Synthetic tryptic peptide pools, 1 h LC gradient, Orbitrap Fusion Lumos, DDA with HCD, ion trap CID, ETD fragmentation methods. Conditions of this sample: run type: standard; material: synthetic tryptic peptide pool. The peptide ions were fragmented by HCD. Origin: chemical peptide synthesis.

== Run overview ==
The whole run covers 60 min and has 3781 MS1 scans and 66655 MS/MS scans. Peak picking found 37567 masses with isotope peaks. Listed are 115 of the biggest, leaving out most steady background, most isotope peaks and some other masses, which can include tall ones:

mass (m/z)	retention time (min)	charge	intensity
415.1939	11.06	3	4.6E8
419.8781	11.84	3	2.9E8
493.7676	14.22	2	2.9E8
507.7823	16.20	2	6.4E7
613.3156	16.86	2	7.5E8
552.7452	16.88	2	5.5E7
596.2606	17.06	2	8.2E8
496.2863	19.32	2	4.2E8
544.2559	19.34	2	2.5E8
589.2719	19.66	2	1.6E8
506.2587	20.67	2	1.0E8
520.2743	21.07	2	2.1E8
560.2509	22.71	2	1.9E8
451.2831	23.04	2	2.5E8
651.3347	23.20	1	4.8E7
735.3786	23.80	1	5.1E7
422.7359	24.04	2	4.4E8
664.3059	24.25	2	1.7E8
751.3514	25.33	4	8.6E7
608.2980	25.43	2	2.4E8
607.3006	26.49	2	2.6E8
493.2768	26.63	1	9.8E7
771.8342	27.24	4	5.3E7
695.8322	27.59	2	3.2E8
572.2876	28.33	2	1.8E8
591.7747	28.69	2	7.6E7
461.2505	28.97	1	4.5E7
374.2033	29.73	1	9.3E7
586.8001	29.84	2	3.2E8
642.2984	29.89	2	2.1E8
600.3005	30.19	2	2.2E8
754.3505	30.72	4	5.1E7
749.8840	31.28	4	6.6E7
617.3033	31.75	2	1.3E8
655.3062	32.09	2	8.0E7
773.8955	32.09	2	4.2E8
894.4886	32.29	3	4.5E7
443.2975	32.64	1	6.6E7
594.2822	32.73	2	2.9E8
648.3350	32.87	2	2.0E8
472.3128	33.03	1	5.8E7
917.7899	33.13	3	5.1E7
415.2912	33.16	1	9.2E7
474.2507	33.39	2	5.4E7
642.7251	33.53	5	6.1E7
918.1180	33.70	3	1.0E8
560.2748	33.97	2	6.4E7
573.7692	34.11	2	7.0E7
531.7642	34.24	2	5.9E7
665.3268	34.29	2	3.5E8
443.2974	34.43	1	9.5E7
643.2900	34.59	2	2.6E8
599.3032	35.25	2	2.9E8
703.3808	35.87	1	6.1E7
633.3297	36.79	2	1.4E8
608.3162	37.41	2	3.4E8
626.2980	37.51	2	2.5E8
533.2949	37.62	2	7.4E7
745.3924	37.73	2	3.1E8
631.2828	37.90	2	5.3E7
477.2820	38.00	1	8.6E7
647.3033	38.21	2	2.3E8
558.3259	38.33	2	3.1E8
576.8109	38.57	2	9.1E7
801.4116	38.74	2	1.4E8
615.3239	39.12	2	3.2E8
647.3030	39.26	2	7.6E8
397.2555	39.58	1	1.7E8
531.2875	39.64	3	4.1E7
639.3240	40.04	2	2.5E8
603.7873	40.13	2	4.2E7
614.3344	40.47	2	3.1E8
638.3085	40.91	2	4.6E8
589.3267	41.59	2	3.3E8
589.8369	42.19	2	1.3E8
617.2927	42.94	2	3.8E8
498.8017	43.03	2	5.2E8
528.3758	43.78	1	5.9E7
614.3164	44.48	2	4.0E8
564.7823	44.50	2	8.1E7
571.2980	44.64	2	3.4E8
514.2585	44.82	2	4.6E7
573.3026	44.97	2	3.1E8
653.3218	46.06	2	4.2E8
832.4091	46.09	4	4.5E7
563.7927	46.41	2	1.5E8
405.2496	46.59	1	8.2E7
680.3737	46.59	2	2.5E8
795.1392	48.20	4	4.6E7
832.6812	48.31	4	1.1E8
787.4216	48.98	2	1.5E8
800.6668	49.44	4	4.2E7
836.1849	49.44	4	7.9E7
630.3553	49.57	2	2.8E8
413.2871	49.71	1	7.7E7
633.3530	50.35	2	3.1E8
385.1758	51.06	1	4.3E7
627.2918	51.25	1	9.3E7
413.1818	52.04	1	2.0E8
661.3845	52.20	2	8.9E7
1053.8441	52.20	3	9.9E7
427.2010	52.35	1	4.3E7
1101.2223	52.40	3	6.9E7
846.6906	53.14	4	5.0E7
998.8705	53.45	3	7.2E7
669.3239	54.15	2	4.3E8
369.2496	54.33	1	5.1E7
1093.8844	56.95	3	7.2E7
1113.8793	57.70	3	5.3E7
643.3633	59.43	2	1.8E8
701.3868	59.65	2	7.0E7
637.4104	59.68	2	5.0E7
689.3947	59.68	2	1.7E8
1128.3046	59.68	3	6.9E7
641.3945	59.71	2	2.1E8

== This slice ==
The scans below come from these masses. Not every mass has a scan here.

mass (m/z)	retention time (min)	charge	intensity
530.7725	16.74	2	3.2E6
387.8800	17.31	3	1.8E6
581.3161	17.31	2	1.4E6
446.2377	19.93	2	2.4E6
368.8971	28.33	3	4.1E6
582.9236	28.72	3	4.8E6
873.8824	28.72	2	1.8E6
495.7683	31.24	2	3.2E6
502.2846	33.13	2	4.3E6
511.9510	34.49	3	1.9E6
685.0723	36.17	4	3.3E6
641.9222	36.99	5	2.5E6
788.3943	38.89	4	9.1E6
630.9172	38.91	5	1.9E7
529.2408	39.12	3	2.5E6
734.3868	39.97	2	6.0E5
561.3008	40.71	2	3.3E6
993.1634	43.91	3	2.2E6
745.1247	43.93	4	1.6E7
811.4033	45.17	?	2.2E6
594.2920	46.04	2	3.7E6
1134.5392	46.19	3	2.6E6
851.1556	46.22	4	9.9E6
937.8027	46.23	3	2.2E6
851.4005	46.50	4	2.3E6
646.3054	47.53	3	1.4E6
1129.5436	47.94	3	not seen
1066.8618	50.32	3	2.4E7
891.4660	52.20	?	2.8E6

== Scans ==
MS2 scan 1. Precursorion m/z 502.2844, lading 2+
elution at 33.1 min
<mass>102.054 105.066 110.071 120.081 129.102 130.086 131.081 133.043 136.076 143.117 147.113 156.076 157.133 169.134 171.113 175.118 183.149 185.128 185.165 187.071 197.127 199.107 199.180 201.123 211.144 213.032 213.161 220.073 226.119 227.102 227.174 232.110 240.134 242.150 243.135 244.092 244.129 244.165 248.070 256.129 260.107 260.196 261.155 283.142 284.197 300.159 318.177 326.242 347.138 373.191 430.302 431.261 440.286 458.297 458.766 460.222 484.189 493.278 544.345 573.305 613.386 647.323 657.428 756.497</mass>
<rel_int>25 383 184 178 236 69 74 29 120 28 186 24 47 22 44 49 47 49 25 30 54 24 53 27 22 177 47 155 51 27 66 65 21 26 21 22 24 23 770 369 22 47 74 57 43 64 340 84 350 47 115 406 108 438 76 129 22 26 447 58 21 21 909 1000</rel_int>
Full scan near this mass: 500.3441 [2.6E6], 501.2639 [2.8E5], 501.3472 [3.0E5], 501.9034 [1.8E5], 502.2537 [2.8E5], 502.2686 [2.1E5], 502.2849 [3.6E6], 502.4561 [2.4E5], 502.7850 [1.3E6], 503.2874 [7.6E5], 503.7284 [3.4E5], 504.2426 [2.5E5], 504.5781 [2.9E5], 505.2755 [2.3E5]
Peaks accounted for: 147.113 (y1) | 261.155 (y2) | 318.177 (y3) | 431.261 (y4) | 544.345 (y5) | 657.428 (y6) | 756.497 (y7) | 458.766 (y8²⁺) | 248.070 (b2) | 347.138 (b3) | 460.222 (b4) | 573.305 (b5) | 129.102 (y1-H2O) | 130.086 (y1-NH3) | 244.129 (y2-NH3) | 220.073 (a2) | 493.278 (precursor-H2O²⁺) | 143.117 (int(LG-CO)) | 171.113 (int(LG)) | 185.165 (int(VL-CO)) | 199.180 (int(LI-CO)) | 213.161 (int(VL)) | 227.174 (int(LI)) | 232.110 (int(C[+57.0215]V-CO)) | 260.107 (int(C[+57.0215]V)) | 284.197 (int(ILG)) | 326.242 (int(VLI)) | 373.191 (int(C[+57.0215]VL)) | 133.043 (Imm-C(cam))
Suggested sequence: SC[+57.0215]VLILGNK
Probability correct: 99%

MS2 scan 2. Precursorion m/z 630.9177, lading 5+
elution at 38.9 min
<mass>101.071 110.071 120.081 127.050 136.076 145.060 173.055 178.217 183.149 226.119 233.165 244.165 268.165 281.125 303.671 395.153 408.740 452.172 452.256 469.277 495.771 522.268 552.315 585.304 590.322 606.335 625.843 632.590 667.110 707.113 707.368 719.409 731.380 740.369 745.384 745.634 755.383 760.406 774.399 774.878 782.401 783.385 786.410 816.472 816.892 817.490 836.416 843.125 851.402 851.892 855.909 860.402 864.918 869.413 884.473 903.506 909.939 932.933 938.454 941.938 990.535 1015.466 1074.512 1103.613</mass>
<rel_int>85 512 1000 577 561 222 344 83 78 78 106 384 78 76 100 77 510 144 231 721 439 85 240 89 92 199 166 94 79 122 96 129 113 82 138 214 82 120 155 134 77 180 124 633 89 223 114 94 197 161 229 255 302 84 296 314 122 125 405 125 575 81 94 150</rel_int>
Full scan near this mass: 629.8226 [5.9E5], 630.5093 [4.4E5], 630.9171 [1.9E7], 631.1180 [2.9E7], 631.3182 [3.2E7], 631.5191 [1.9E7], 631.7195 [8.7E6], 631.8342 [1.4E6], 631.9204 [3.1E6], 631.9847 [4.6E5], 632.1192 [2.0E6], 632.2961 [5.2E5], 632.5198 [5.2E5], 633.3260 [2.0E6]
Peaks accounted for: 244.165 (y2) | 469.277 (y4) | 606.335 (y5) | 303.671 (y5²⁺) | 816.472 (y7) | 408.740 (y7²⁺) | 903.506 (y8) | 452.256 (y8²⁺) | 990.535 (y9) | 495.771 (y9²⁺) | 1103.613 (y10) | 552.315 (y10²⁺) | 625.843 (y11²⁺) | 786.410 (y14²⁺) | 884.473 (y16²⁺) | 843.125 (y24³⁺) | 173.055 (b2) | 869.413 (b18²⁺) | 816.892 (b17-H2O²⁺) | 860.402 (b18-H2O²⁺) | 941.938 (b19-H2O²⁺) | 1015.466 (b20-H2O²⁺) | 145.060 (a2) | 226.119 (int(PQ)) | 268.165 (int(PVA)) | 395.153 (int(PC[+57.0215]H)) | 452.172 (int(GPC[+57.0215]H)) | 101.071 (Imm-Q) | 110.071 (Imm-H) | 120.081 (Imm-F) | 136.076 (Imm-Y)
Suggested sequence: GDGPC[+57.0215]HPAAGVNIHPVASYFLSSPLHPQPK
Probability correct: 90%

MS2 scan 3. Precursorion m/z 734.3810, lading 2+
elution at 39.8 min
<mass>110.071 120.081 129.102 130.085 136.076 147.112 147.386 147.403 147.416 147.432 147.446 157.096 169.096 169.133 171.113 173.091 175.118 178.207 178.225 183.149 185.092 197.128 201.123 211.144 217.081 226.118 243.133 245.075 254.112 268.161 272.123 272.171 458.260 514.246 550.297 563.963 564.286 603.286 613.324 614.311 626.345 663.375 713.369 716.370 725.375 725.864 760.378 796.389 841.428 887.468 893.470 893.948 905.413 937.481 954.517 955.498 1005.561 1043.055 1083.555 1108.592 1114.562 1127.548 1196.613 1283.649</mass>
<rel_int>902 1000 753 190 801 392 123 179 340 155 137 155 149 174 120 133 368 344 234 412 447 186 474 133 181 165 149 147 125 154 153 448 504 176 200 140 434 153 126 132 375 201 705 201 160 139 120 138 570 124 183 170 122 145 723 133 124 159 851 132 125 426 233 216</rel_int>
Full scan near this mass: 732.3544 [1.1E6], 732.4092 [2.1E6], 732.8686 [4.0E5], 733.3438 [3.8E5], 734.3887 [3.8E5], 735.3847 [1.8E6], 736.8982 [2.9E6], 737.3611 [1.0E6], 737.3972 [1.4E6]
Peaks accounted for: 175.118 (y1) | 272.171 (y2) | 458.260 (y3) | 626.345 (y5) | 713.369 (y6) | 841.428 (y7) | 954.517 (y8) | 1083.555 (y9) | 1283.649 (y11) | 185.092 (b2) | 272.123 (b3) | 514.246 (b5) | 1196.613 (b11) | 937.481 (y8-NH3) | 254.112 (b3-H2O) | 157.096 (a2) | 725.375 (precursor-H2O²⁺) | 725.864 (precursor-NH3²⁺)
Suggested sequence: SPSLELQSPAWPR
Probability correct: 99%

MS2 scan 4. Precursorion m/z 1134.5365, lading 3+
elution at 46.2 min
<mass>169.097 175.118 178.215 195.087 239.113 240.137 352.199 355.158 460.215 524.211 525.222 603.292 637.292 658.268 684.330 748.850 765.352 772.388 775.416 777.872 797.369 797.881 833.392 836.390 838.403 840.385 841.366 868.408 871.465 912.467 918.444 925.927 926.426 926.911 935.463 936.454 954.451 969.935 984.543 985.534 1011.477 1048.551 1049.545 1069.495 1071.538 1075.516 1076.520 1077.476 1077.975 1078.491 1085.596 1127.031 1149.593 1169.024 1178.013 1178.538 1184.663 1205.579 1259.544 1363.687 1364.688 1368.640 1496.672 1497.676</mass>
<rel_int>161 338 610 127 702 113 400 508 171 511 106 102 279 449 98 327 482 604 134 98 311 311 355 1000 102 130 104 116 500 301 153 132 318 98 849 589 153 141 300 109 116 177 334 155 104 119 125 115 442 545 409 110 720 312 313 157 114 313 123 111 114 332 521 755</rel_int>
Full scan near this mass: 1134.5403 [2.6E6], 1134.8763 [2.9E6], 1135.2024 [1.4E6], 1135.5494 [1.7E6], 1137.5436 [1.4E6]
Peaks accounted for: 175.118 (y1) | 524.211 (y4) | 637.292 (y5) | 765.352 (y6) | 836.390 (y7) | 935.463 (y8) | 1048.551 (y9) | 1149.593 (y10) | 1363.687 (y12) | 239.113 (b2) | 352.199 (b3) | 775.416 (b6) | 912.467 (b7) | 1075.516 (b8) | 684.330 (b10²⁺) | 1496.672 (b11) | 748.850 (b11²⁺) | 797.369 (b12²⁺) | 868.408 (b14²⁺) | 925.927 (b15²⁺) | 1077.476 (b18²⁺) | 1127.031 (b19²⁺) | 460.215 (y4-CH4SO) | 772.388 (y7-CH4SO) | 871.465 (y8-CH4SO) | 918.444 (y8-NH3) | 984.543 (y9-CH4SO) | 1085.596 (y10-CH4SO) | 1184.663 (y11-CH4SO) | 169.097 (int(PA)) | 240.137 (int(PAA)) | 355.158 (int(PAAD)) | 525.222 (y4+i) | 797.881 (b12²⁺+i) | 936.454 (y8+i) | 985.534 (y9-CH4SO+i) | 1076.520 (b8+i) | 1364.688 (y12+i) | 1497.676 (b11+i)
Suggested sequence: THLYFLHYEYEPAADSTDVTLVAQLSM[+15.9949]DR
Probability correct: 99%

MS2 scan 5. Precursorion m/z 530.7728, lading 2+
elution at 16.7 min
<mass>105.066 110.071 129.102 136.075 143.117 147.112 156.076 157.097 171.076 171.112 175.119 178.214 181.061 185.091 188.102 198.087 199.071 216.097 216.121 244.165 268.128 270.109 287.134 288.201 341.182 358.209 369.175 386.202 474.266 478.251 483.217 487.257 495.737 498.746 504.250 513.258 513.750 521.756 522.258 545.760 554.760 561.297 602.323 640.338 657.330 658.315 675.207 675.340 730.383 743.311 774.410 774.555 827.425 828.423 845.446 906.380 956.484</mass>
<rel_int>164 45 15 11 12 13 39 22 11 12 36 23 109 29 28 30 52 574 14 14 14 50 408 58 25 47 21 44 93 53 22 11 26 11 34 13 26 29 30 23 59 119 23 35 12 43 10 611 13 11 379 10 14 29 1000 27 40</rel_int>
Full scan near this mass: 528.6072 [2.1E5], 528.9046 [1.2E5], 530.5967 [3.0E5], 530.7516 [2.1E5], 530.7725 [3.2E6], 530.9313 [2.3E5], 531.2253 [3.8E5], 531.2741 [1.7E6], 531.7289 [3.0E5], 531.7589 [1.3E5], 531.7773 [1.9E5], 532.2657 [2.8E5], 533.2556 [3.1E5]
Peaks accounted for: 175.119 (y1) | 288.201 (y2) | 474.266 (y4) | 561.297 (y5) | 675.340 (y6) | 774.410 (y7) | 845.446 (y8) | 487.257 (y9²⁺) | 216.097 (b2) | 287.134 (b3) | 386.202 (b4) | 657.330 (y6-H2O) | 658.315 (y6-NH3) | 828.423 (y8-NH3) | 956.484 (y9-NH3) | 478.251 (y9-H2O²⁺) | 198.087 (b2-H2O) | 199.071 (b2-NH3) | 270.109 (b3-NH3) | 369.175 (b4-NH3) | 483.217 (b5-NH3) | 188.102 (a2) | 358.209 (a4) | 522.258 (precursor-NH3²⁺) | 143.117 (int(AV-CO)) | 171.112 (int(AV))
Suggested sequence: SQAVNSGELR
Probability correct: 99%

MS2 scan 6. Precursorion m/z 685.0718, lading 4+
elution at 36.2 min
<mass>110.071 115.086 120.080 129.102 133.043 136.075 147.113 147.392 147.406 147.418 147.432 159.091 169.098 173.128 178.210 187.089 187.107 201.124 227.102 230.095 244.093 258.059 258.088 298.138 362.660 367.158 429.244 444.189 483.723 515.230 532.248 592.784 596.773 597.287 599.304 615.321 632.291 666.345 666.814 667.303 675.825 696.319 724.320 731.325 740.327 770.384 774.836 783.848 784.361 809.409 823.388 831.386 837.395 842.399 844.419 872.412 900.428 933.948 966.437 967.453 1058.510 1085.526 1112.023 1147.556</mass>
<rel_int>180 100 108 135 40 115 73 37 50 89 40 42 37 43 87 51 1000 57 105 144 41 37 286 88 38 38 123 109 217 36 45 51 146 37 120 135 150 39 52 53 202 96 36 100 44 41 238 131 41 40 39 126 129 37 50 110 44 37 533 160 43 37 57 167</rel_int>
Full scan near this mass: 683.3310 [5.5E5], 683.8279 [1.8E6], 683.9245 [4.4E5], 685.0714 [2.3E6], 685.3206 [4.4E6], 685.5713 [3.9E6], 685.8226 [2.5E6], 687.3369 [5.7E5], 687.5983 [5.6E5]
Peaks accounted for: 187.107 (y2) | 444.189 (y4) | 515.230 (y5) | 872.412 (y9) | 1058.510 (y10) | 724.320 (b6) | 362.660 (b6²⁺) | 837.395 (b7) | 966.437 (b8) | 483.723 (b8²⁺) | 532.248 (b9²⁺) | 596.773 (b10²⁺) | 632.291 (b11²⁺) | 740.327 (b13²⁺) | 783.848 (b14²⁺) | 1112.023 (b20²⁺) | 1147.556 (b21²⁺) | 169.098 (y2-H2O) | 666.814 (b12-H2O²⁺) | 667.303 (b12-NH3²⁺) | 731.325 (b13-H2O²⁺) | 774.836 (b14-H2O²⁺) | 831.386 (b15-H2O²⁺) | 696.319 (a6) | 809.409 (a7) | 173.128 (int(SI-CO)) | 201.124 (int(SI)) | 227.102 (int(EP)) | 230.095 (int(PC[+57.0215]-CO)) | 258.088 (int(PC[+57.0215])) | 298.138 (int(PEA)) | 110.071 (Imm-H) | 120.080 (Imm-F) | 133.043 (Imm-C(cam)) | 159.091 (Imm-W) | 784.361 (b14²⁺+i) | 967.453 (b8+i)
Suggested sequence: HSQHSFLEPEASESIWKTGAAPC[+57.0215]PA
Probability correct: 99%

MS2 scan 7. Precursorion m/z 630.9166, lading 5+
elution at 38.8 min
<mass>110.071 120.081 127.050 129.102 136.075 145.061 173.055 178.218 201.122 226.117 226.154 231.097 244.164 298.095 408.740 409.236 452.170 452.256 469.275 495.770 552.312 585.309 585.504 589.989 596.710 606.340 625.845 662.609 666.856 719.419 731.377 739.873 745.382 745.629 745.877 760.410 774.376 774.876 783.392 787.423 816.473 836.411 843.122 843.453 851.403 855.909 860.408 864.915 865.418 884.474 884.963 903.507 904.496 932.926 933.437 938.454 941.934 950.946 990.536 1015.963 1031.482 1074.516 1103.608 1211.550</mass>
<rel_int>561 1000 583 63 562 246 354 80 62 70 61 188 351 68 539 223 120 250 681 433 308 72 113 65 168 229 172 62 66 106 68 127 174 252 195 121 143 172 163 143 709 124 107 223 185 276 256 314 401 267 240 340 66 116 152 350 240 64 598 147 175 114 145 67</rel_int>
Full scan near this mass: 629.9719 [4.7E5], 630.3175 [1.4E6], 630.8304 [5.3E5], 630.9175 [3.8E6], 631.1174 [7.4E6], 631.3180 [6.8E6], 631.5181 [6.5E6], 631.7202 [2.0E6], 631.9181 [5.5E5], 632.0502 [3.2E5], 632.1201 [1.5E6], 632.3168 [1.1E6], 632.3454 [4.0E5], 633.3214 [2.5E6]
The same precursor as scan 2 and at about the same time. Recurring here: that scan's y8²⁺, y9, y9²⁺, y10, y10²⁺, y11²⁺, y16²⁺ and y24³⁺.
Peaks accounted for: 244.164 (y2) | 469.275 (y4) | 606.340 (y5) | 719.419 (y6) | 816.473 (y7) | 408.740 (y7²⁺) | 903.507 (y8) | 452.256 (y8²⁺) | 990.536 (y9) | 495.770 (y9²⁺) | 1103.608 (y10) | 552.312 (y10²⁺) | 625.845 (y11²⁺) | 884.474 (y16²⁺) | 589.989 (y16³⁺) | 843.122 (y24³⁺) | 173.055 (b2) | 950.946 (b19²⁺) | 129.102 (y1-H2O) | 226.154 (y2-H2O) | 860.408 (b18-H2O²⁺) | 941.934 (b19-H2O²⁺) | 1015.963 (b20-NH3²⁺) | 145.061 (a2) | 201.122 (int(LS)) | 226.117 (int(PQ)) | 298.095 (int(C[+57.0215]H)) | 452.170 (int(GPC[+57.0215]H)) | 110.071 (Imm-H) | 120.081 (Imm-F) | 136.075 (Imm-Y) | 409.236 (y7²⁺+i) | 843.453 (y24³⁺+i) | 884.963 (y16²⁺+i) | 904.496 (y8+i)
Suggested sequence: GDGPC[+57.0215]HPAAGVNIHPVASYFLSSPLHPQPK
Probability correct: 90%

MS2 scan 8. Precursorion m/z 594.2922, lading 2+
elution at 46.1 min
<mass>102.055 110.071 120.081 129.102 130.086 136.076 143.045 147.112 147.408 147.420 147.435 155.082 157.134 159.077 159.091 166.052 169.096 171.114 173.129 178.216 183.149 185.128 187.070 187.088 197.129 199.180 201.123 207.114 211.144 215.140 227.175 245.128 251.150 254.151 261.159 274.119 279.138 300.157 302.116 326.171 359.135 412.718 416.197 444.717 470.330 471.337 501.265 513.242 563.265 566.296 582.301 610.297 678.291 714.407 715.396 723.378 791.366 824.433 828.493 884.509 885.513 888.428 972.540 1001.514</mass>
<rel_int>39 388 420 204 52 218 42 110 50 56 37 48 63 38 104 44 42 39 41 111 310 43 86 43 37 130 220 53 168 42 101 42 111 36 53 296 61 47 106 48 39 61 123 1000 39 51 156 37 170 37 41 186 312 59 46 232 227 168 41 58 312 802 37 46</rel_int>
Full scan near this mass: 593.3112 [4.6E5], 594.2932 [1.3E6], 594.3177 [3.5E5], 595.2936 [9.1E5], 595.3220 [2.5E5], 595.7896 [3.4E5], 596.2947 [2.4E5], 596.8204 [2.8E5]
Peaks accounted for: 166.052 (y1) | 279.138 (y2) | 416.197 (y3) | 563.265 (y4) | 678.291 (y5) | 791.366 (y6) | 888.428 (y7) | 444.717 (y7²⁺) | 1001.514 (y8) | 501.265 (y8²⁺) | 187.070 (b2) | 300.157 (b3) | 102.055 (y1-CH4SO) | 215.140 (y2-CH4SO) | 824.433 (y7-CH4SO) | 412.718 (y7-CH4SO²⁺) | 159.077 (a2) | 183.149 (int(LP-CO)) | 211.144 (int(LP)) | 251.150 (int(HI)) | 326.171 (int(DLP)) | 513.242 (int(LDFH)) | 610.297 (int(PLDFH)) | 723.378 (int(PLDFHI)) | 110.071 (Imm-H) | 120.081 (Imm-F)
Suggested sequence: ADLPLDFHIM[+15.9949]
Probability correct: 99%

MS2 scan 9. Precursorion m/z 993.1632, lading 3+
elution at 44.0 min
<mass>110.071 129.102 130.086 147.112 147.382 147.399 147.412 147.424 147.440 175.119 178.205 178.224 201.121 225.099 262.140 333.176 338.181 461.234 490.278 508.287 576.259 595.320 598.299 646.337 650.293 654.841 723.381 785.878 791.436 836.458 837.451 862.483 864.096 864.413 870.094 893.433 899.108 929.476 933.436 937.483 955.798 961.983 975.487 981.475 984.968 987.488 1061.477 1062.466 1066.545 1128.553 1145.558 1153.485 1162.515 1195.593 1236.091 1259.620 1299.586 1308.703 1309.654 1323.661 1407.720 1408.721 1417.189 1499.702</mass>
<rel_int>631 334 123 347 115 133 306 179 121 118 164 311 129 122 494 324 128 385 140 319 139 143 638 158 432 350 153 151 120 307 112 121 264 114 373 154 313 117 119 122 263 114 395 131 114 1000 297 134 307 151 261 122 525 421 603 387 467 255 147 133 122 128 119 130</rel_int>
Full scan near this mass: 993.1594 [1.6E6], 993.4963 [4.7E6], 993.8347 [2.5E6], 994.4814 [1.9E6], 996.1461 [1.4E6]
Peaks accounted for: 147.112 (y1) | 262.140 (y2) | 333.176 (y3) | 461.234 (y4) | 576.259 (y5) | 1061.477 (y9) | 1162.515 (y10) | 1299.586 (y11) | 650.293 (y11²⁺) | 1499.702 (y13) | 785.878 (y14²⁺) | 508.287 (b5) | 595.320 (b6) | 723.381 (b7) | 836.458 (b8) | 1066.545 (b10) | 1195.593 (b11) | 598.299 (b11²⁺) | 1308.703 (b12) | 654.841 (b12²⁺) | 1407.720 (b13) | 129.102 (y1-H2O) | 130.086 (y1-NH3) | 490.278 (b5-H2O) | 646.337 (b12-NH3²⁺) | 987.488 (precursor-NH3³⁺) | 201.121 (int(LS)) | 225.099 (int(SH)) | 338.181 (int(LSH)) | 110.071 (Imm-H) | 837.451 (b8+i) | 1062.466 (y9+i) | 1408.721 (b13+i)
Suggested sequence: LGLSHSQLTEELVASLHTENELDQADK
Probability correct: 99%

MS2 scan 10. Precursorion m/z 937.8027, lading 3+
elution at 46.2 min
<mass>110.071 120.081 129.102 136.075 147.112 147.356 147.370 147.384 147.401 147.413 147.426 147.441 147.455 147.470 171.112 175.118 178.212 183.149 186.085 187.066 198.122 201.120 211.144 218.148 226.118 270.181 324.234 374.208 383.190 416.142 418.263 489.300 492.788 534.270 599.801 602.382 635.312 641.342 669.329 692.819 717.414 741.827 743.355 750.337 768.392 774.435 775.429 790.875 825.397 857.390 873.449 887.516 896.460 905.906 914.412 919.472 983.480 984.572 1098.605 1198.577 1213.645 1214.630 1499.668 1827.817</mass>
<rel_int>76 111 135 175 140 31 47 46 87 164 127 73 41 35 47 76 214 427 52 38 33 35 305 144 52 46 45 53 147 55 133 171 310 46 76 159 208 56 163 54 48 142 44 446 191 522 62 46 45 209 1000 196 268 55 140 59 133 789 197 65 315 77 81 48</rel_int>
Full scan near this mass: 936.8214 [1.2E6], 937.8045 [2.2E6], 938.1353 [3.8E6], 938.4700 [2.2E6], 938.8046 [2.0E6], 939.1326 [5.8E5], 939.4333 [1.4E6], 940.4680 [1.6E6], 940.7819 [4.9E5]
Peaks accounted for: 147.112 (y1) | 218.148 (y2) | 418.263 (y4) | 489.300 (y5) | 602.382 (y6) | 717.414 (y7) | 774.435 (y8) | 887.516 (y9) | 984.572 (y10) | 492.788 (y10²⁺) | 1098.605 (y11) | 1213.645 (y12) | 211.144 (b2) | 374.208 (b3) | 669.329 (b6) | 768.392 (b7) | 896.460 (b8) | 983.480 (b9) | 1198.577 (b11) | 599.801 (b11²⁺) | 635.312 (b12²⁺) | 692.819 (b13²⁺) | 1499.668 (b14) | 750.337 (b14²⁺) | 857.390 (b16²⁺) | 1827.817 (b17) | 914.412 (b17²⁺) | 129.102 (y1-H2O) | 201.120 (y2-NH3) | 534.270 (b10-NH3²⁺) | 741.827 (b14-NH3²⁺) | 790.875 (b15-H2O²⁺) | 905.906 (b17-NH3²⁺) | 183.149 (a2) | 641.342 (a6) | 171.112 (int(LG)) | 186.085 (int(NA)) | 187.066 (int(AD)) | 383.190 (int(PLGD)) | 416.142 (int(NADD)) | 110.071 (Imm-H) | 136.075 (Imm-Y) | 775.429 (y8+i) | 1214.630 (y12+i)
Suggested sequence: PLYTGHVQSTNADDVDNPLGDIASLAK
Probability correct: 99%

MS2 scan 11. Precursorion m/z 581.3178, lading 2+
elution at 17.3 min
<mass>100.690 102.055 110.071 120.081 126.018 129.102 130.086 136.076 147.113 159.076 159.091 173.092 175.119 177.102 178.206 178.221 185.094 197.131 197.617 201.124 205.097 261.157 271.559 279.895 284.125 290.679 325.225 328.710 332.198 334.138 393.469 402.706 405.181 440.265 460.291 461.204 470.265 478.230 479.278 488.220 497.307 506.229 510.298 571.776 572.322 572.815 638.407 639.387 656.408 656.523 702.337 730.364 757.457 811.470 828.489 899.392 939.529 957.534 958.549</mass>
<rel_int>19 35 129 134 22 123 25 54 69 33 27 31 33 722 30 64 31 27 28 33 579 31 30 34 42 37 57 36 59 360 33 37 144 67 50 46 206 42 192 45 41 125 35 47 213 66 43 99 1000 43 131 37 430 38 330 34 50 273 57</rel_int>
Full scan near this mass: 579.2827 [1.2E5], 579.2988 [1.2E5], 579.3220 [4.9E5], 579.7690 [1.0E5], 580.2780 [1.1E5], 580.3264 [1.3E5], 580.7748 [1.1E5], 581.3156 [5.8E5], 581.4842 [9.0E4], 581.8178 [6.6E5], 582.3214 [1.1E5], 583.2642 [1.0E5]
Peaks accounted for: 147.113 (y1) | 261.157 (y2) | 332.198 (y3) | 460.291 (y4) | 656.408 (y6) | 328.710 (y6²⁺) | 757.457 (y7) | 828.489 (y8) | 957.534 (y9) | 479.278 (y9²⁺) | 205.097 (b2) | 334.138 (b3) | 405.181 (b4) | 506.229 (b5) | 702.337 (b7) | 129.102 (y1-H2O) | 130.086 (y1-NH3) | 639.387 (y6-NH3) | 811.470 (y8-NH3) | 939.529 (y9-H2O) | 470.265 (y9-H2O²⁺) | 488.220 (b5-H2O) | 177.102 (a2) | 478.230 (a5) | 572.322 (precursor-H2O²⁺) | 572.815 (precursor-NH3²⁺) | 173.092 (int(AT)) | 197.131 (int(PV)) | 325.225 (int(PVK)) | 510.298 (int(PVKAN)) | 102.055 (Imm-E) | 120.081 (Imm-F) | 958.549 (y9+i)
Suggested sequence: GFEATPVKANK
Probability correct: 99%

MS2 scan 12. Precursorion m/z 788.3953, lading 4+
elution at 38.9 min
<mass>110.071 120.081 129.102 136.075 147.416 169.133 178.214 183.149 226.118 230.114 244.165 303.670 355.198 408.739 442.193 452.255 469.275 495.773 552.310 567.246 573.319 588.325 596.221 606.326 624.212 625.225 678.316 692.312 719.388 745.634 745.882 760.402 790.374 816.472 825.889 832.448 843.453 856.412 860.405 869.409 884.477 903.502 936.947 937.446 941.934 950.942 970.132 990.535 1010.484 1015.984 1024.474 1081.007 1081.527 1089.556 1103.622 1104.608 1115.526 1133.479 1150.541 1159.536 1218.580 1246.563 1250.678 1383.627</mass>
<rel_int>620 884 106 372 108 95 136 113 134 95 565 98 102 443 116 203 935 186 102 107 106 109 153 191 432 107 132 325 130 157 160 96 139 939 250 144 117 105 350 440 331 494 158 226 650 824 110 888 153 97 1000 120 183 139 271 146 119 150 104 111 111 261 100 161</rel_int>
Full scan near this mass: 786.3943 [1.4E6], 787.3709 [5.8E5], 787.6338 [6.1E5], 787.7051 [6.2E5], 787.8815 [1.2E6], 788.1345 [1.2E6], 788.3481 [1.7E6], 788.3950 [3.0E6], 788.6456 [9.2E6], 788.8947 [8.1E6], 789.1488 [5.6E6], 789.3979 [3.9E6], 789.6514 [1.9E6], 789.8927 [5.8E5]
The same neutral mass as scan 2, at another charge and at about the same time. The peaks in common include scan 2's y7²⁺, y8, y8²⁺, y9, y9²⁺, y10, y10²⁺ and y16²⁺.
Peaks accounted for: 244.165 (y2) | 469.275 (y4) | 606.326 (y5) | 303.670 (y5²⁺) | 816.472 (y7) | 408.739 (y7²⁺) | 903.502 (y8) | 452.255 (y8²⁺) | 990.535 (y9) | 495.773 (y9²⁺) | 1103.622 (y10) | 552.310 (y10²⁺) | 1250.678 (y11) | 884.477 (y16²⁺) | 624.212 (b6) | 1133.479 (b12) | 567.246 (b12²⁺) | 1246.563 (b13) | 1383.627 (b14) | 692.312 (b14²⁺) | 790.374 (b16²⁺) | 825.889 (b17²⁺) | 869.409 (b18²⁺) | 950.942 (b19²⁺) | 1024.474 (b20²⁺) | 1081.007 (b21²⁺) | 129.102 (y1-H2O) | 355.198 (y3-NH3) | 860.405 (b18-H2O²⁺) | 941.934 (b19-H2O²⁺) | 1115.526 (b22-H2O²⁺) | 1159.536 (b23-NH3²⁺) | 596.221 (a6) | 1218.580 (a13) | 226.118 (int(PQ)) | 573.319 (int(PLHPQ)) | 110.071 (Imm-H) | 120.081 (Imm-F) | 136.075 (Imm-Y) | 625.225 (b6+i) | 1081.527 (b21²⁺+i) | 1104.608 (y10+i)
Suggested sequence: GDGPC[+57.0215]HPAAGVNIHPVASYFLSSPLHPQPK
Probability correct: 99%

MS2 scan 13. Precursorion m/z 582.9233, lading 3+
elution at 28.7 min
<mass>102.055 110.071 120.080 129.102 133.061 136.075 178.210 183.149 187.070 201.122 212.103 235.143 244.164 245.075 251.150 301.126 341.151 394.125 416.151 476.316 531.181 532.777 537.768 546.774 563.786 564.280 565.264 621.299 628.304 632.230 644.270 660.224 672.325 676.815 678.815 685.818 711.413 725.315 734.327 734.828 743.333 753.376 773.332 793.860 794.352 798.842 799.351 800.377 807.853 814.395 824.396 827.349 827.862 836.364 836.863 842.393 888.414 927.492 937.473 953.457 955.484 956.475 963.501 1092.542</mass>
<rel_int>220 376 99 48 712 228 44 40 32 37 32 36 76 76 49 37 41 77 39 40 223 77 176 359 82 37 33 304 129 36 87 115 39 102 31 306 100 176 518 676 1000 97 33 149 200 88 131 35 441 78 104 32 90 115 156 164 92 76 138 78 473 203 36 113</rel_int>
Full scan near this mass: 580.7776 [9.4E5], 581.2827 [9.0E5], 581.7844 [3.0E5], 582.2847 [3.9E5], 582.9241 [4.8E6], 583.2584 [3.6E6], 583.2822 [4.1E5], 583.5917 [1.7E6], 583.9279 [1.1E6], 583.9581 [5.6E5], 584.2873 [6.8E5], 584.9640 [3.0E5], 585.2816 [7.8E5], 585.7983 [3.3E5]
Peaks accounted for: 133.061 (y2) | 245.075 (b2) | 743.333 (b6) | 842.393 (b7) | 955.484 (b8) | 1092.542 (b9) | 546.774 (b9²⁺) | 628.304 (b10²⁺) | 685.818 (b11²⁺) | 807.853 (b13²⁺) | 836.364 (b14²⁺) | 725.315 (b6-H2O) | 937.473 (b8-H2O) | 537.768 (b9-H2O²⁺) | 676.815 (b11-H2O²⁺) | 734.327 (b12-H2O²⁺) | 798.842 (b13-H2O²⁺) | 102.055 (a1) | 814.395 (a7) | 927.492 (a8) | 187.070 (int(EG)) | 251.150 (int(IH)) | 301.126 (int(HY)) | 394.125 (int(YDD)) | 416.151 (int(HYD)) | 531.181 (int(HYDD)) | 110.071 (Imm-H) | 136.075 (Imm-Y) | 734.828 (b12-H2O²⁺+i) | 799.351 (b13-H2O²⁺+i) | 836.863 (b14²⁺+i) | 956.475 (b8+i)
Suggested sequence: EDIRDNVIHYDDEGG
Probability correct: 99%

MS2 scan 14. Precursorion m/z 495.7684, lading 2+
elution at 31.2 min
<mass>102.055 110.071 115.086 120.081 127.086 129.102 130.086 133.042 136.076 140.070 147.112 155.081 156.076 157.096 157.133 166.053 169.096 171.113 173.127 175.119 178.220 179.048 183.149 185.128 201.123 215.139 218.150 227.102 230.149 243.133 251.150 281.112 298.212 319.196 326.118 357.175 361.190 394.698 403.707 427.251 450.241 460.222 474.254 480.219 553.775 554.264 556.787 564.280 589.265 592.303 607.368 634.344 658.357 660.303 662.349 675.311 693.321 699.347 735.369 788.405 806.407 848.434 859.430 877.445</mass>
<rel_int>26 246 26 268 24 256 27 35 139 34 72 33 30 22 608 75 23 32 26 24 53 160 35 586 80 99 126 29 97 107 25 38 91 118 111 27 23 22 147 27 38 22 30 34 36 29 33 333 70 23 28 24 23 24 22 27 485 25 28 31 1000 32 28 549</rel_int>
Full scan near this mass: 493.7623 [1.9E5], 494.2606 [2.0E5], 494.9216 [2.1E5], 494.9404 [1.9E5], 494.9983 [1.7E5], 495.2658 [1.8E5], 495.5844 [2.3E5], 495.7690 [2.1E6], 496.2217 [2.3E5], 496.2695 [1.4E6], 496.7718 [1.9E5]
Peaks accounted for: 218.150 (y2) | 319.196 (y3) | 450.241 (y4) | 564.280 (y5) | 693.321 (y6) | 806.407 (y7) | 403.707 (y7²⁺) | 877.445 (y8) | 185.128 (b2) | 298.212 (b3) | 427.251 (b4) | 201.123 (y2-NH3) | 675.311 (y6-H2O) | 394.698 (y7-H2O²⁺) | 859.430 (y8-H2O) | 157.133 (a2) | 215.139 (int(LE-CO)) | 230.149 (int(TK)) | 243.133 (int(LE)) | 357.175 (int(LEN)) | 361.190 (int(MTK)) | 102.055 (Imm-E)
Suggested sequence: LALENMTKA
Probability correct: 99%

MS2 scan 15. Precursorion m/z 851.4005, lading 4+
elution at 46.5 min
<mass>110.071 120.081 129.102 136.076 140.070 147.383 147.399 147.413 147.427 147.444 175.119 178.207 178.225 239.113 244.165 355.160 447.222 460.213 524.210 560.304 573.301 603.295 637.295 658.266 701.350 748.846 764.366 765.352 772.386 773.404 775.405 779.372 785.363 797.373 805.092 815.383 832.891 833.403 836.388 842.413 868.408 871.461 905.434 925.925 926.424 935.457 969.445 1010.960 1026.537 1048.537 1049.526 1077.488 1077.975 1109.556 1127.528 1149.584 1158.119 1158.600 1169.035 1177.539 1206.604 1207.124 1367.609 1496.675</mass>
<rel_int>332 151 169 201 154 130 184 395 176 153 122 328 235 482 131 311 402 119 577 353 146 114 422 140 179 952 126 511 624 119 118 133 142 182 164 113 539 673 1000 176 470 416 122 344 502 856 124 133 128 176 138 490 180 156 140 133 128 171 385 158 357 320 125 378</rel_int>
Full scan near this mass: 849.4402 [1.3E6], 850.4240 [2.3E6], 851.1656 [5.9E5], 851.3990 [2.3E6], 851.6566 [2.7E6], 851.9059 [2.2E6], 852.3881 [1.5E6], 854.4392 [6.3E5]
Peaks accounted for: 175.119 (y1) | 524.210 (y4) | 637.295 (y5) | 765.352 (y6) | 836.388 (y7) | 935.457 (y8) | 1048.537 (y9) | 1149.584 (y10) | 239.113 (b2) | 775.405 (b6) | 1367.609 (b10) | 1496.675 (b11) | 748.846 (b11²⁺) | 797.373 (b12²⁺) | 832.891 (b13²⁺) | 868.408 (b14²⁺) | 925.925 (b15²⁺) | 969.445 (b16²⁺) | 1077.488 (b18²⁺) | 1177.539 (b20²⁺) | 785.363 (b20³⁺) | 460.213 (y4-CH4SO) | 573.301 (y5-CH4SO) | 701.350 (y6-CH4SO) | 772.386 (y7-CH4SO) | 871.461 (y8-CH4SO) | 1010.960 (b17-H2O²⁺) | 355.160 (int(PAAD)) | 110.071 (Imm-H) | 120.081 (Imm-F) | 136.076 (Imm-Y) | 833.403 (b13²⁺+i) | 926.424 (b15²⁺+i) | 1049.526 (y9+i) | 1077.975 (b18²⁺+i)
Suggested sequence: THLYFLHYEYEPAADSTDVTLVAQLSM[+15.9949]DR via the M+1 peak
Probability correct: 70%

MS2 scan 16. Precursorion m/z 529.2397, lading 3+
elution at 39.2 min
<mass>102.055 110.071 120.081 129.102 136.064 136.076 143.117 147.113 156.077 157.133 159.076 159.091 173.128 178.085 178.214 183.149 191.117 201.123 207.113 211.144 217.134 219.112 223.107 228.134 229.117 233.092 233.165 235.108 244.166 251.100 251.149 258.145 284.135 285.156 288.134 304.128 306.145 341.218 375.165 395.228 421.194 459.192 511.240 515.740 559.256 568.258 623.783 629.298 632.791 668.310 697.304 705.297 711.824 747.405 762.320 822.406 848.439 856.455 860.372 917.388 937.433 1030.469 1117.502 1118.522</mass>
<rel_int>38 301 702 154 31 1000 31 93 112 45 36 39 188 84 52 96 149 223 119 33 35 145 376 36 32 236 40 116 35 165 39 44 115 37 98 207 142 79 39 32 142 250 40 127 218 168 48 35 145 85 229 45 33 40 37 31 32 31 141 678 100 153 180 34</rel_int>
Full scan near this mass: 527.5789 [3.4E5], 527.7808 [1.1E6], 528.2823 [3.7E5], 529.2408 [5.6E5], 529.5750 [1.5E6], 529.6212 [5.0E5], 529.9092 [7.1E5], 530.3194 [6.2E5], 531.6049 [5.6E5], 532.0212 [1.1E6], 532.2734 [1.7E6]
Peaks accounted for: 156.077 (y1) | 284.135 (y3) | 421.194 (y4) | 568.258 (y5) | 697.304 (y6) | 860.372 (y7) | 917.388 (y8) | 459.192 (y8²⁺) | 1030.469 (y9) | 515.740 (y9²⁺) | 1117.502 (y10) | 559.256 (y10²⁺) | 632.791 (y11²⁺) | 668.310 (y12²⁺) | 711.824 (y13²⁺) | 251.100 (b2) | 623.783 (y11-H2O²⁺) | 233.092 (b2-H2O) | 304.128 (b3-H2O) | 223.107 (a2) | 159.076 (int(SA)) | 173.128 (int(SL-CO)) | 191.117 (int(AF-CO)) | 201.123 (int(SL)) | 207.113 (int(FS-CO)) | 219.112 (int(AF)) | 235.108 (int(FS)) | 258.145 (int(SLG)) | 288.134 (int(SAF-H2O)) | 306.145 (int(SAF)) | 102.055 (Imm-E) | 110.071 (Imm-H) | 120.081 (Imm-F) | 136.076 (Imm-Y) | 1118.522 (y10+i)
Suggested sequence: YSAFSLGYEFHAGH
Probability correct: 99%

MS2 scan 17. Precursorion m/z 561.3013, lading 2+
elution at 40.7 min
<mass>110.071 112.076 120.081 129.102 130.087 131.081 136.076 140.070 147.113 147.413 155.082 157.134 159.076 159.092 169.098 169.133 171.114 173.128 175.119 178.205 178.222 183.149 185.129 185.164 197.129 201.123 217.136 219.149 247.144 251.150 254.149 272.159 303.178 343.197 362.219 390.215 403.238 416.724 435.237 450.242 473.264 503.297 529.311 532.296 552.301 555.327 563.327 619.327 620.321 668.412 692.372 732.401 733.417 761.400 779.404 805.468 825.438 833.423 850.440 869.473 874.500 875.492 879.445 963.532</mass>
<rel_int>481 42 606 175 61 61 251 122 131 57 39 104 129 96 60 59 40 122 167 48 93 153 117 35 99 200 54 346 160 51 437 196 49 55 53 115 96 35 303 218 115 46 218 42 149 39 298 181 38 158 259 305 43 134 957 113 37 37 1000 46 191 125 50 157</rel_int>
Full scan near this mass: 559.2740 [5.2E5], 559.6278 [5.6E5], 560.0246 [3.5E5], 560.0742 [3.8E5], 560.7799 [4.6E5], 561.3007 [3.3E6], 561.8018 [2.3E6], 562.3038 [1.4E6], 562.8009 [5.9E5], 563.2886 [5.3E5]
Peaks accounted for: 175.119 (y1) | 303.178 (y2) | 450.242 (y3) | 563.327 (y4) | 692.372 (y5) | 779.404 (y6) | 850.440 (y7) | 963.532 (y8) | 159.076 (b2) | 272.159 (b3) | 343.197 (b4) | 761.400 (y6-H2O) | 833.423 (y7-NH3) | 416.724 (y7-H2O²⁺) | 473.264 (y8-H2O²⁺) | 254.149 (b3-H2O) | 131.081 (a2) | 552.301 (precursor-H2O²⁺) | 157.134 (int(LA-CO)) | 173.128 (int(SL-CO)) | 185.129 (int(LA)) | 201.123 (int(SL)) | 120.081 (Imm-F)
Suggested sequence: ASLASELFQR
Probability correct: 99%

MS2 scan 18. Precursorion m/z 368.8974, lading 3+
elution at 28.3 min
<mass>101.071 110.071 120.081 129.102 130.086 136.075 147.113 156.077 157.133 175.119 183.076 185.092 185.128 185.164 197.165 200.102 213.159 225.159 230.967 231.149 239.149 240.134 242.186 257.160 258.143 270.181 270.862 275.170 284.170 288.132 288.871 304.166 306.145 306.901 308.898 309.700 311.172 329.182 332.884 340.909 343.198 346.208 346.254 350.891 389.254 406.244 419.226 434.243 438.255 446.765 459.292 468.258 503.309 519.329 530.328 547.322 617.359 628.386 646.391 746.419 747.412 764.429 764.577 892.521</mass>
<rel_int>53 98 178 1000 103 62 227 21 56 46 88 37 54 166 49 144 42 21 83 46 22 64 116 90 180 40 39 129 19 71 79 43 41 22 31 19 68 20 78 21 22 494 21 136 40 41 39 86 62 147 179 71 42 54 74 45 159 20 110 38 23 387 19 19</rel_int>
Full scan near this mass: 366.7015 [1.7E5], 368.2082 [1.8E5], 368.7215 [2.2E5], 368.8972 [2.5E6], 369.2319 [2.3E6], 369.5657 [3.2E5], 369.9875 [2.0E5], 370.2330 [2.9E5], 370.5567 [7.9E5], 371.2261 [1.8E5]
Peaks accounted for: 147.113 (y1) | 275.170 (y2) | 346.208 (y3) | 459.292 (y4) | 530.328 (y5) | 617.359 (y6) | 764.429 (y7) | 892.521 (y8) | 446.765 (y8²⁺) | 503.309 (y9²⁺) | 213.159 (b2) | 646.391 (b6) | 129.102 (y1-H2O) | 130.086 (y1-NH3) | 257.160 (y2-H2O) | 258.143 (y2-NH3) | 329.182 (y3-NH3) | 746.419 (y7-H2O) | 438.255 (y8-NH3²⁺) | 628.386 (b6-H2O) | 185.164 (a2) | 157.133 (int(AI-CO)) | 185.128 (int(AI)) | 200.102 (int(AQ)) | 242.186 (int(LK)) | 288.132 (int(FSA-H2O)) | 306.145 (int(FSA)) | 343.198 (int(SAIA)) | 389.254 (int(LKF)) | 419.226 (int(FSAI)) | 434.243 (int(KFSA)) | 101.071 (Imm-Q) | 120.081 (Imm-F) | 747.412 (y7-H2O+i)
Suggested sequence: VLKFSAIAQK
Probability correct: 99%

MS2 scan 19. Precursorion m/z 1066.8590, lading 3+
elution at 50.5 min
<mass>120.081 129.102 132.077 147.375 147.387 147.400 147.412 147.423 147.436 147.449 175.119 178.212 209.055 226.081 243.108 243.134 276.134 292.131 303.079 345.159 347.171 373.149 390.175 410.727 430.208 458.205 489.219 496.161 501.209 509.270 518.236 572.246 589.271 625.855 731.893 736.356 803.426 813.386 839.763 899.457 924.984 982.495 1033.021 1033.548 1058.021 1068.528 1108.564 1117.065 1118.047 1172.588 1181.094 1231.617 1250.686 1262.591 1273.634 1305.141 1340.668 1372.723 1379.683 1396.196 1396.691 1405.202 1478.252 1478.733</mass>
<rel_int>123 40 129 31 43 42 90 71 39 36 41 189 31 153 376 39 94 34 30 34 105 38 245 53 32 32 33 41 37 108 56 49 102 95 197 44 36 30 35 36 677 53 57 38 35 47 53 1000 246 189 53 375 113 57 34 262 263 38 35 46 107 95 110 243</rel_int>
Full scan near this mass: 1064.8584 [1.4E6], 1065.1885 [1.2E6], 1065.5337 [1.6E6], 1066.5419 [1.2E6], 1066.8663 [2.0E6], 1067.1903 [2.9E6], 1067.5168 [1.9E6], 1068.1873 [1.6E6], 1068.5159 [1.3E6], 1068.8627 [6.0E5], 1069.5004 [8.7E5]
Peaks accounted for: 175.119 (y1) | 410.727 (y7²⁺) | 1250.686 (y11) | 625.855 (y11²⁺) | 731.893 (y13²⁺) | 924.984 (y17²⁺) | 982.495 (y18²⁺) | 1033.021 (y19²⁺) | 1068.528 (y20²⁺) | 1117.065 (y21²⁺) | 1181.094 (y22²⁺) | 1231.617 (y23²⁺) | 1305.141 (y24²⁺) | 1340.668 (y25²⁺) | 243.108 (b2) | 390.175 (b3) | 518.236 (b4) | 589.271 (b5) | 1108.564 (y21-NH3²⁺) | 1172.588 (y22-NH3²⁺) | 1396.196 (y26-NH3²⁺) | 226.081 (b2-NH3) | 373.149 (b3-NH3) | 501.209 (b4-NH3) | 572.246 (b5-NH3) | 276.134 (int(QF)) | 347.171 (int(FQA)) | 120.081 (Imm-F) | 1396.691 (y26-NH3²⁺+i)
Suggested sequence: NQFQAFTQPATDGLSEPDVFAIAPFRSSR via the M+1 peak
Probability correct: 90%

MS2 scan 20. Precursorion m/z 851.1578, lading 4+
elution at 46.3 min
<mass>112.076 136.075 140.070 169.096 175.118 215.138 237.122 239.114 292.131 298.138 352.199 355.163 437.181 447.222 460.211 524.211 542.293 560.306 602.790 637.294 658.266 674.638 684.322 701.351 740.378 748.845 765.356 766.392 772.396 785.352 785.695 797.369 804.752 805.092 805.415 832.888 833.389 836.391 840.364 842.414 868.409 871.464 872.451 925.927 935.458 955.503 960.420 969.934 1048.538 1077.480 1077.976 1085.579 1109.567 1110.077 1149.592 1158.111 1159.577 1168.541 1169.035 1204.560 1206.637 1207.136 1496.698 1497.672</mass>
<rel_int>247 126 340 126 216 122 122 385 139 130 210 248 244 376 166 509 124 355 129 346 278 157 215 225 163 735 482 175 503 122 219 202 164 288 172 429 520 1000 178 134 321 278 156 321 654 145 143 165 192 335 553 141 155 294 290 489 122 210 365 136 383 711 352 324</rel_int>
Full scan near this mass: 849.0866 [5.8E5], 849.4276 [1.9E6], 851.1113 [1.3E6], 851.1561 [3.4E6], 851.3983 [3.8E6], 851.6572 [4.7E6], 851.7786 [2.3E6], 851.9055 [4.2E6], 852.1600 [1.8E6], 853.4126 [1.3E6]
Same neutral mass as scan 4, in a different charge state and at about the same time. Shared peaks include that scan's y1, y4, y5, y6, y7, y8, y9 and y10.
Peaks accounted for: 175.118 (y1) | 437.181 (y3) | 524.211 (y4) | 637.294 (y5) | 765.356 (y6) | 836.391 (y7) | 935.458 (y8) | 1048.538 (y9) | 1149.592 (y10) | 239.114 (b2) | 352.199 (b3) | 1204.560 (b9) | 602.790 (b9²⁺) | 684.322 (b10²⁺) | 1496.698 (b11) | 748.845 (b11²⁺) | 797.369 (b12²⁺) | 832.888 (b13²⁺) | 868.409 (b14²⁺) | 925.927 (b15²⁺) | 1077.480 (b18²⁺) | 785.352 (b20³⁺) | 460.211 (y4-CH4SO) | 701.351 (y6-CH4SO) | 772.396 (y7-CH4SO) | 871.464 (y8-CH4SO) | 1085.579 (y10-CH4SO) | 960.420 (b16-H2O²⁺) | 1168.541 (b20-H2O²⁺) | 169.096 (int(PA)) | 215.138 (int(TL)) | 298.138 (int(EPA)) | 355.163 (int(PAAD)) | 136.075 (Imm-Y) | 785.695 (b20³⁺+i) | 833.389 (b13²⁺+i) | 1077.976 (b18²⁺+i) | 1169.035 (b20-H2O²⁺+i)
Suggested sequence: THLYFLHYEYEPAADSTDVTLVAQLSM[+15.9949]DR
Probability correct: 99%

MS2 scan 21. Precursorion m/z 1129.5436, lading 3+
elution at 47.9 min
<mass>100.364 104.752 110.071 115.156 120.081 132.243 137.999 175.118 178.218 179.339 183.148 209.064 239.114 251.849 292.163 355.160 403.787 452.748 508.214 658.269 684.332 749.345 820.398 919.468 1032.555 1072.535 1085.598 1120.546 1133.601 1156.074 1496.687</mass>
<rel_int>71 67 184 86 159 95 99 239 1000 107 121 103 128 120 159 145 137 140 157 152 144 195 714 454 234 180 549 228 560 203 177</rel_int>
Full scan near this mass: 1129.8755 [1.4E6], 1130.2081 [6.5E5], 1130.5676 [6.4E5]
Peaks accounted for: 175.118 (y1) | 508.214 (y4) | 820.398 (y7) | 919.468 (y8) | 1032.555 (y9) | 1133.601 (y10) | 239.114 (b2) | 684.332 (b10²⁺) | 1496.687 (b11) | 355.160 (int(PAAD)) | 110.071 (Imm-H) | 120.081 (Imm-F)
Suggested sequence: THLYFLHYEYEPAADSTDVTLVAQLSMDR via the M+1 peak
Probability correct: 90%

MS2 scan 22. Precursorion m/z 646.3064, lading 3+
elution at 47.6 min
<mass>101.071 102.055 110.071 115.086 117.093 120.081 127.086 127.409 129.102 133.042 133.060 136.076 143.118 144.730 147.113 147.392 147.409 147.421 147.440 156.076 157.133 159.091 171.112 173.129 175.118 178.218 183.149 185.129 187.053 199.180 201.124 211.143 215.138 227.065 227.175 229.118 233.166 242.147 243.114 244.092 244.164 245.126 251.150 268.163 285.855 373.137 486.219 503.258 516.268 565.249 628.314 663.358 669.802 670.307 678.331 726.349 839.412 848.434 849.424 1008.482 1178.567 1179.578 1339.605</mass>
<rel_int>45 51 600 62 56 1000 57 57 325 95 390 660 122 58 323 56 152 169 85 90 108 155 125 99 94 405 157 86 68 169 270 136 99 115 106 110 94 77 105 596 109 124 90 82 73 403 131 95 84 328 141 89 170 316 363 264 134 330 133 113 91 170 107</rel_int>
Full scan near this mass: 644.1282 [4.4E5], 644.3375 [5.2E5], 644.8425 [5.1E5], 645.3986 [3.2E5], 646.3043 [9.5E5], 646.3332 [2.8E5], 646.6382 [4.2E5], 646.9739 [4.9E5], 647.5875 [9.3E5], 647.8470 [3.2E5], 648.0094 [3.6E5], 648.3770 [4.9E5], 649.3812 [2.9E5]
Peaks accounted for: 156.076 (y1) | 565.249 (y5) | 678.331 (y6) | 848.434 (y8) | 1008.482 (y9) | 1178.567 (y11) | 669.802 (y12²⁺) | 726.349 (y13²⁺) | 244.092 (b2) | 373.137 (b3) | 486.219 (b4) | 227.065 (b2-NH3) | 101.071 (Imm-Q) | 102.055 (Imm-E) | 110.071 (Imm-H) | 133.042 (Imm-C(cam)) | 849.424 (y8+i)
Suggested sequence: DQELIC[+57.0215]GLC[+57.0215]GLLGSHQH
Probability correct: 99%

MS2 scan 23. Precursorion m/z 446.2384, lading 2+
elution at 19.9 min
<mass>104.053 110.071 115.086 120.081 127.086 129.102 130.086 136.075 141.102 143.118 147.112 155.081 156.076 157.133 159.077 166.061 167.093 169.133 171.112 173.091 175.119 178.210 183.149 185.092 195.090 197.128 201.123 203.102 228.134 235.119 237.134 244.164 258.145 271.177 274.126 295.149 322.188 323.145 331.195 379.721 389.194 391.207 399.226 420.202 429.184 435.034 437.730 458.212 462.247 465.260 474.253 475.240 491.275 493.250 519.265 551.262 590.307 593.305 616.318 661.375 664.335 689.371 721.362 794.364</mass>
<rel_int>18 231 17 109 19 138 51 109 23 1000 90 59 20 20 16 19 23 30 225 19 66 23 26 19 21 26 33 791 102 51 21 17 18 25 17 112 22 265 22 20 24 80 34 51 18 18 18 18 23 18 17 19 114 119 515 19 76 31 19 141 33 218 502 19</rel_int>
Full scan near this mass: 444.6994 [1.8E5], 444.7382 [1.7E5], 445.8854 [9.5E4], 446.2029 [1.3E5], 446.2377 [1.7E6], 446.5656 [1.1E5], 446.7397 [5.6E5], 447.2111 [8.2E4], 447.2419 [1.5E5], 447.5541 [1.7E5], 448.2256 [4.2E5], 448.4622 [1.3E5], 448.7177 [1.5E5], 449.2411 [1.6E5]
Peaks accounted for: 203.102 (y2) | 399.226 (y4) | 593.305 (y6) | 664.335 (y7) | 721.362 (y8) | 171.112 (b2) | 228.134 (b3) | 493.250 (b6) | 590.307 (b7) | 689.371 (b8) | 185.092 (y2-H2O) | 475.240 (b6-H2O) | 143.118 (a2) | 465.260 (a6) | 661.375 (a8) | 167.093 (int(GH-CO)) | 169.133 (int(PV-CO)) | 195.090 (int(GH)) | 197.128 (int(PV)) | 235.119 (int(HP)) | 323.145 (int(GAGH)) | 391.207 (int(GHPV)) | 110.071 (Imm-H)
Suggested sequence: GLGAGHPVPS
Probability correct: 99%

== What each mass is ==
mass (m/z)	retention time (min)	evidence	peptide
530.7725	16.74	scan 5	SQAVNSGELR
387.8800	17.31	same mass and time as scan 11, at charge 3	GFEATPVKANK
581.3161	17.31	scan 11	GFEATPVKANK
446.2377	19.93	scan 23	GLGAGHPVPS
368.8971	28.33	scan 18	VLKFSAIAQK
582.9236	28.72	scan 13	EDIRDNVIHYDDEGG
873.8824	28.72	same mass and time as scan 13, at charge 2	EDIRDNVIHYDDEGG
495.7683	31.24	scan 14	LALENMTKA
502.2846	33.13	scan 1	SC[+57.0215]VLILGNK
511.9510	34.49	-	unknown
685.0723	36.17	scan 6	HSQHSFLEPEASESIWKTGAAPC[+57.0215]PA
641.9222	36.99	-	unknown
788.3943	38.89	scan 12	GDGPC[+57.0215]HPAAGVNIHPVASYFLSSPLHPQPK
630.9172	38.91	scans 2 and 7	GDGPC[+57.0215]HPAAGVNIHPVASYFLSSPLHPQPK
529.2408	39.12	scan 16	YSAFSLGYEFHAGH
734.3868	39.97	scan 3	SPSLELQSPAWPR
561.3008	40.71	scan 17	ASLASELFQR
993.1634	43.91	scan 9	LGLSHSQLTEELVASLHTENELDQADK
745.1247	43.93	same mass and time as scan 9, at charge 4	LGLSHSQLTEELVASLHTENELDQADK
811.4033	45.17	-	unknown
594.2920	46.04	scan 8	ADLPLDFHIM[+15.9949]
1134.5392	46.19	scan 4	THLYFLHYEYEPAADSTDVTLVAQLSM[+15.9949]DR
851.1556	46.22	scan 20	THLYFLHYEYEPAADSTDVTLVAQLSM[+15.9949]DR
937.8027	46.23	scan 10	PLYTGHVQSTNADDVDNPLGDIASLAK
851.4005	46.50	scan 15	THLYFLHYEYEPAADSTDVTLVAQLSM[+15.9949]DR via the M+1 peak (uncertain)
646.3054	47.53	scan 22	DQELIC[+57.0215]GLC[+57.0215]GLLGSHQH
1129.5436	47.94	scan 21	THLYFLHYEYEPAADSTDVTLVAQLSMDR via the M+1 peak
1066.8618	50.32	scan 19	NQFQAFTQPATDGLSEPDVFAIAPFRSSR via the M+1 peak
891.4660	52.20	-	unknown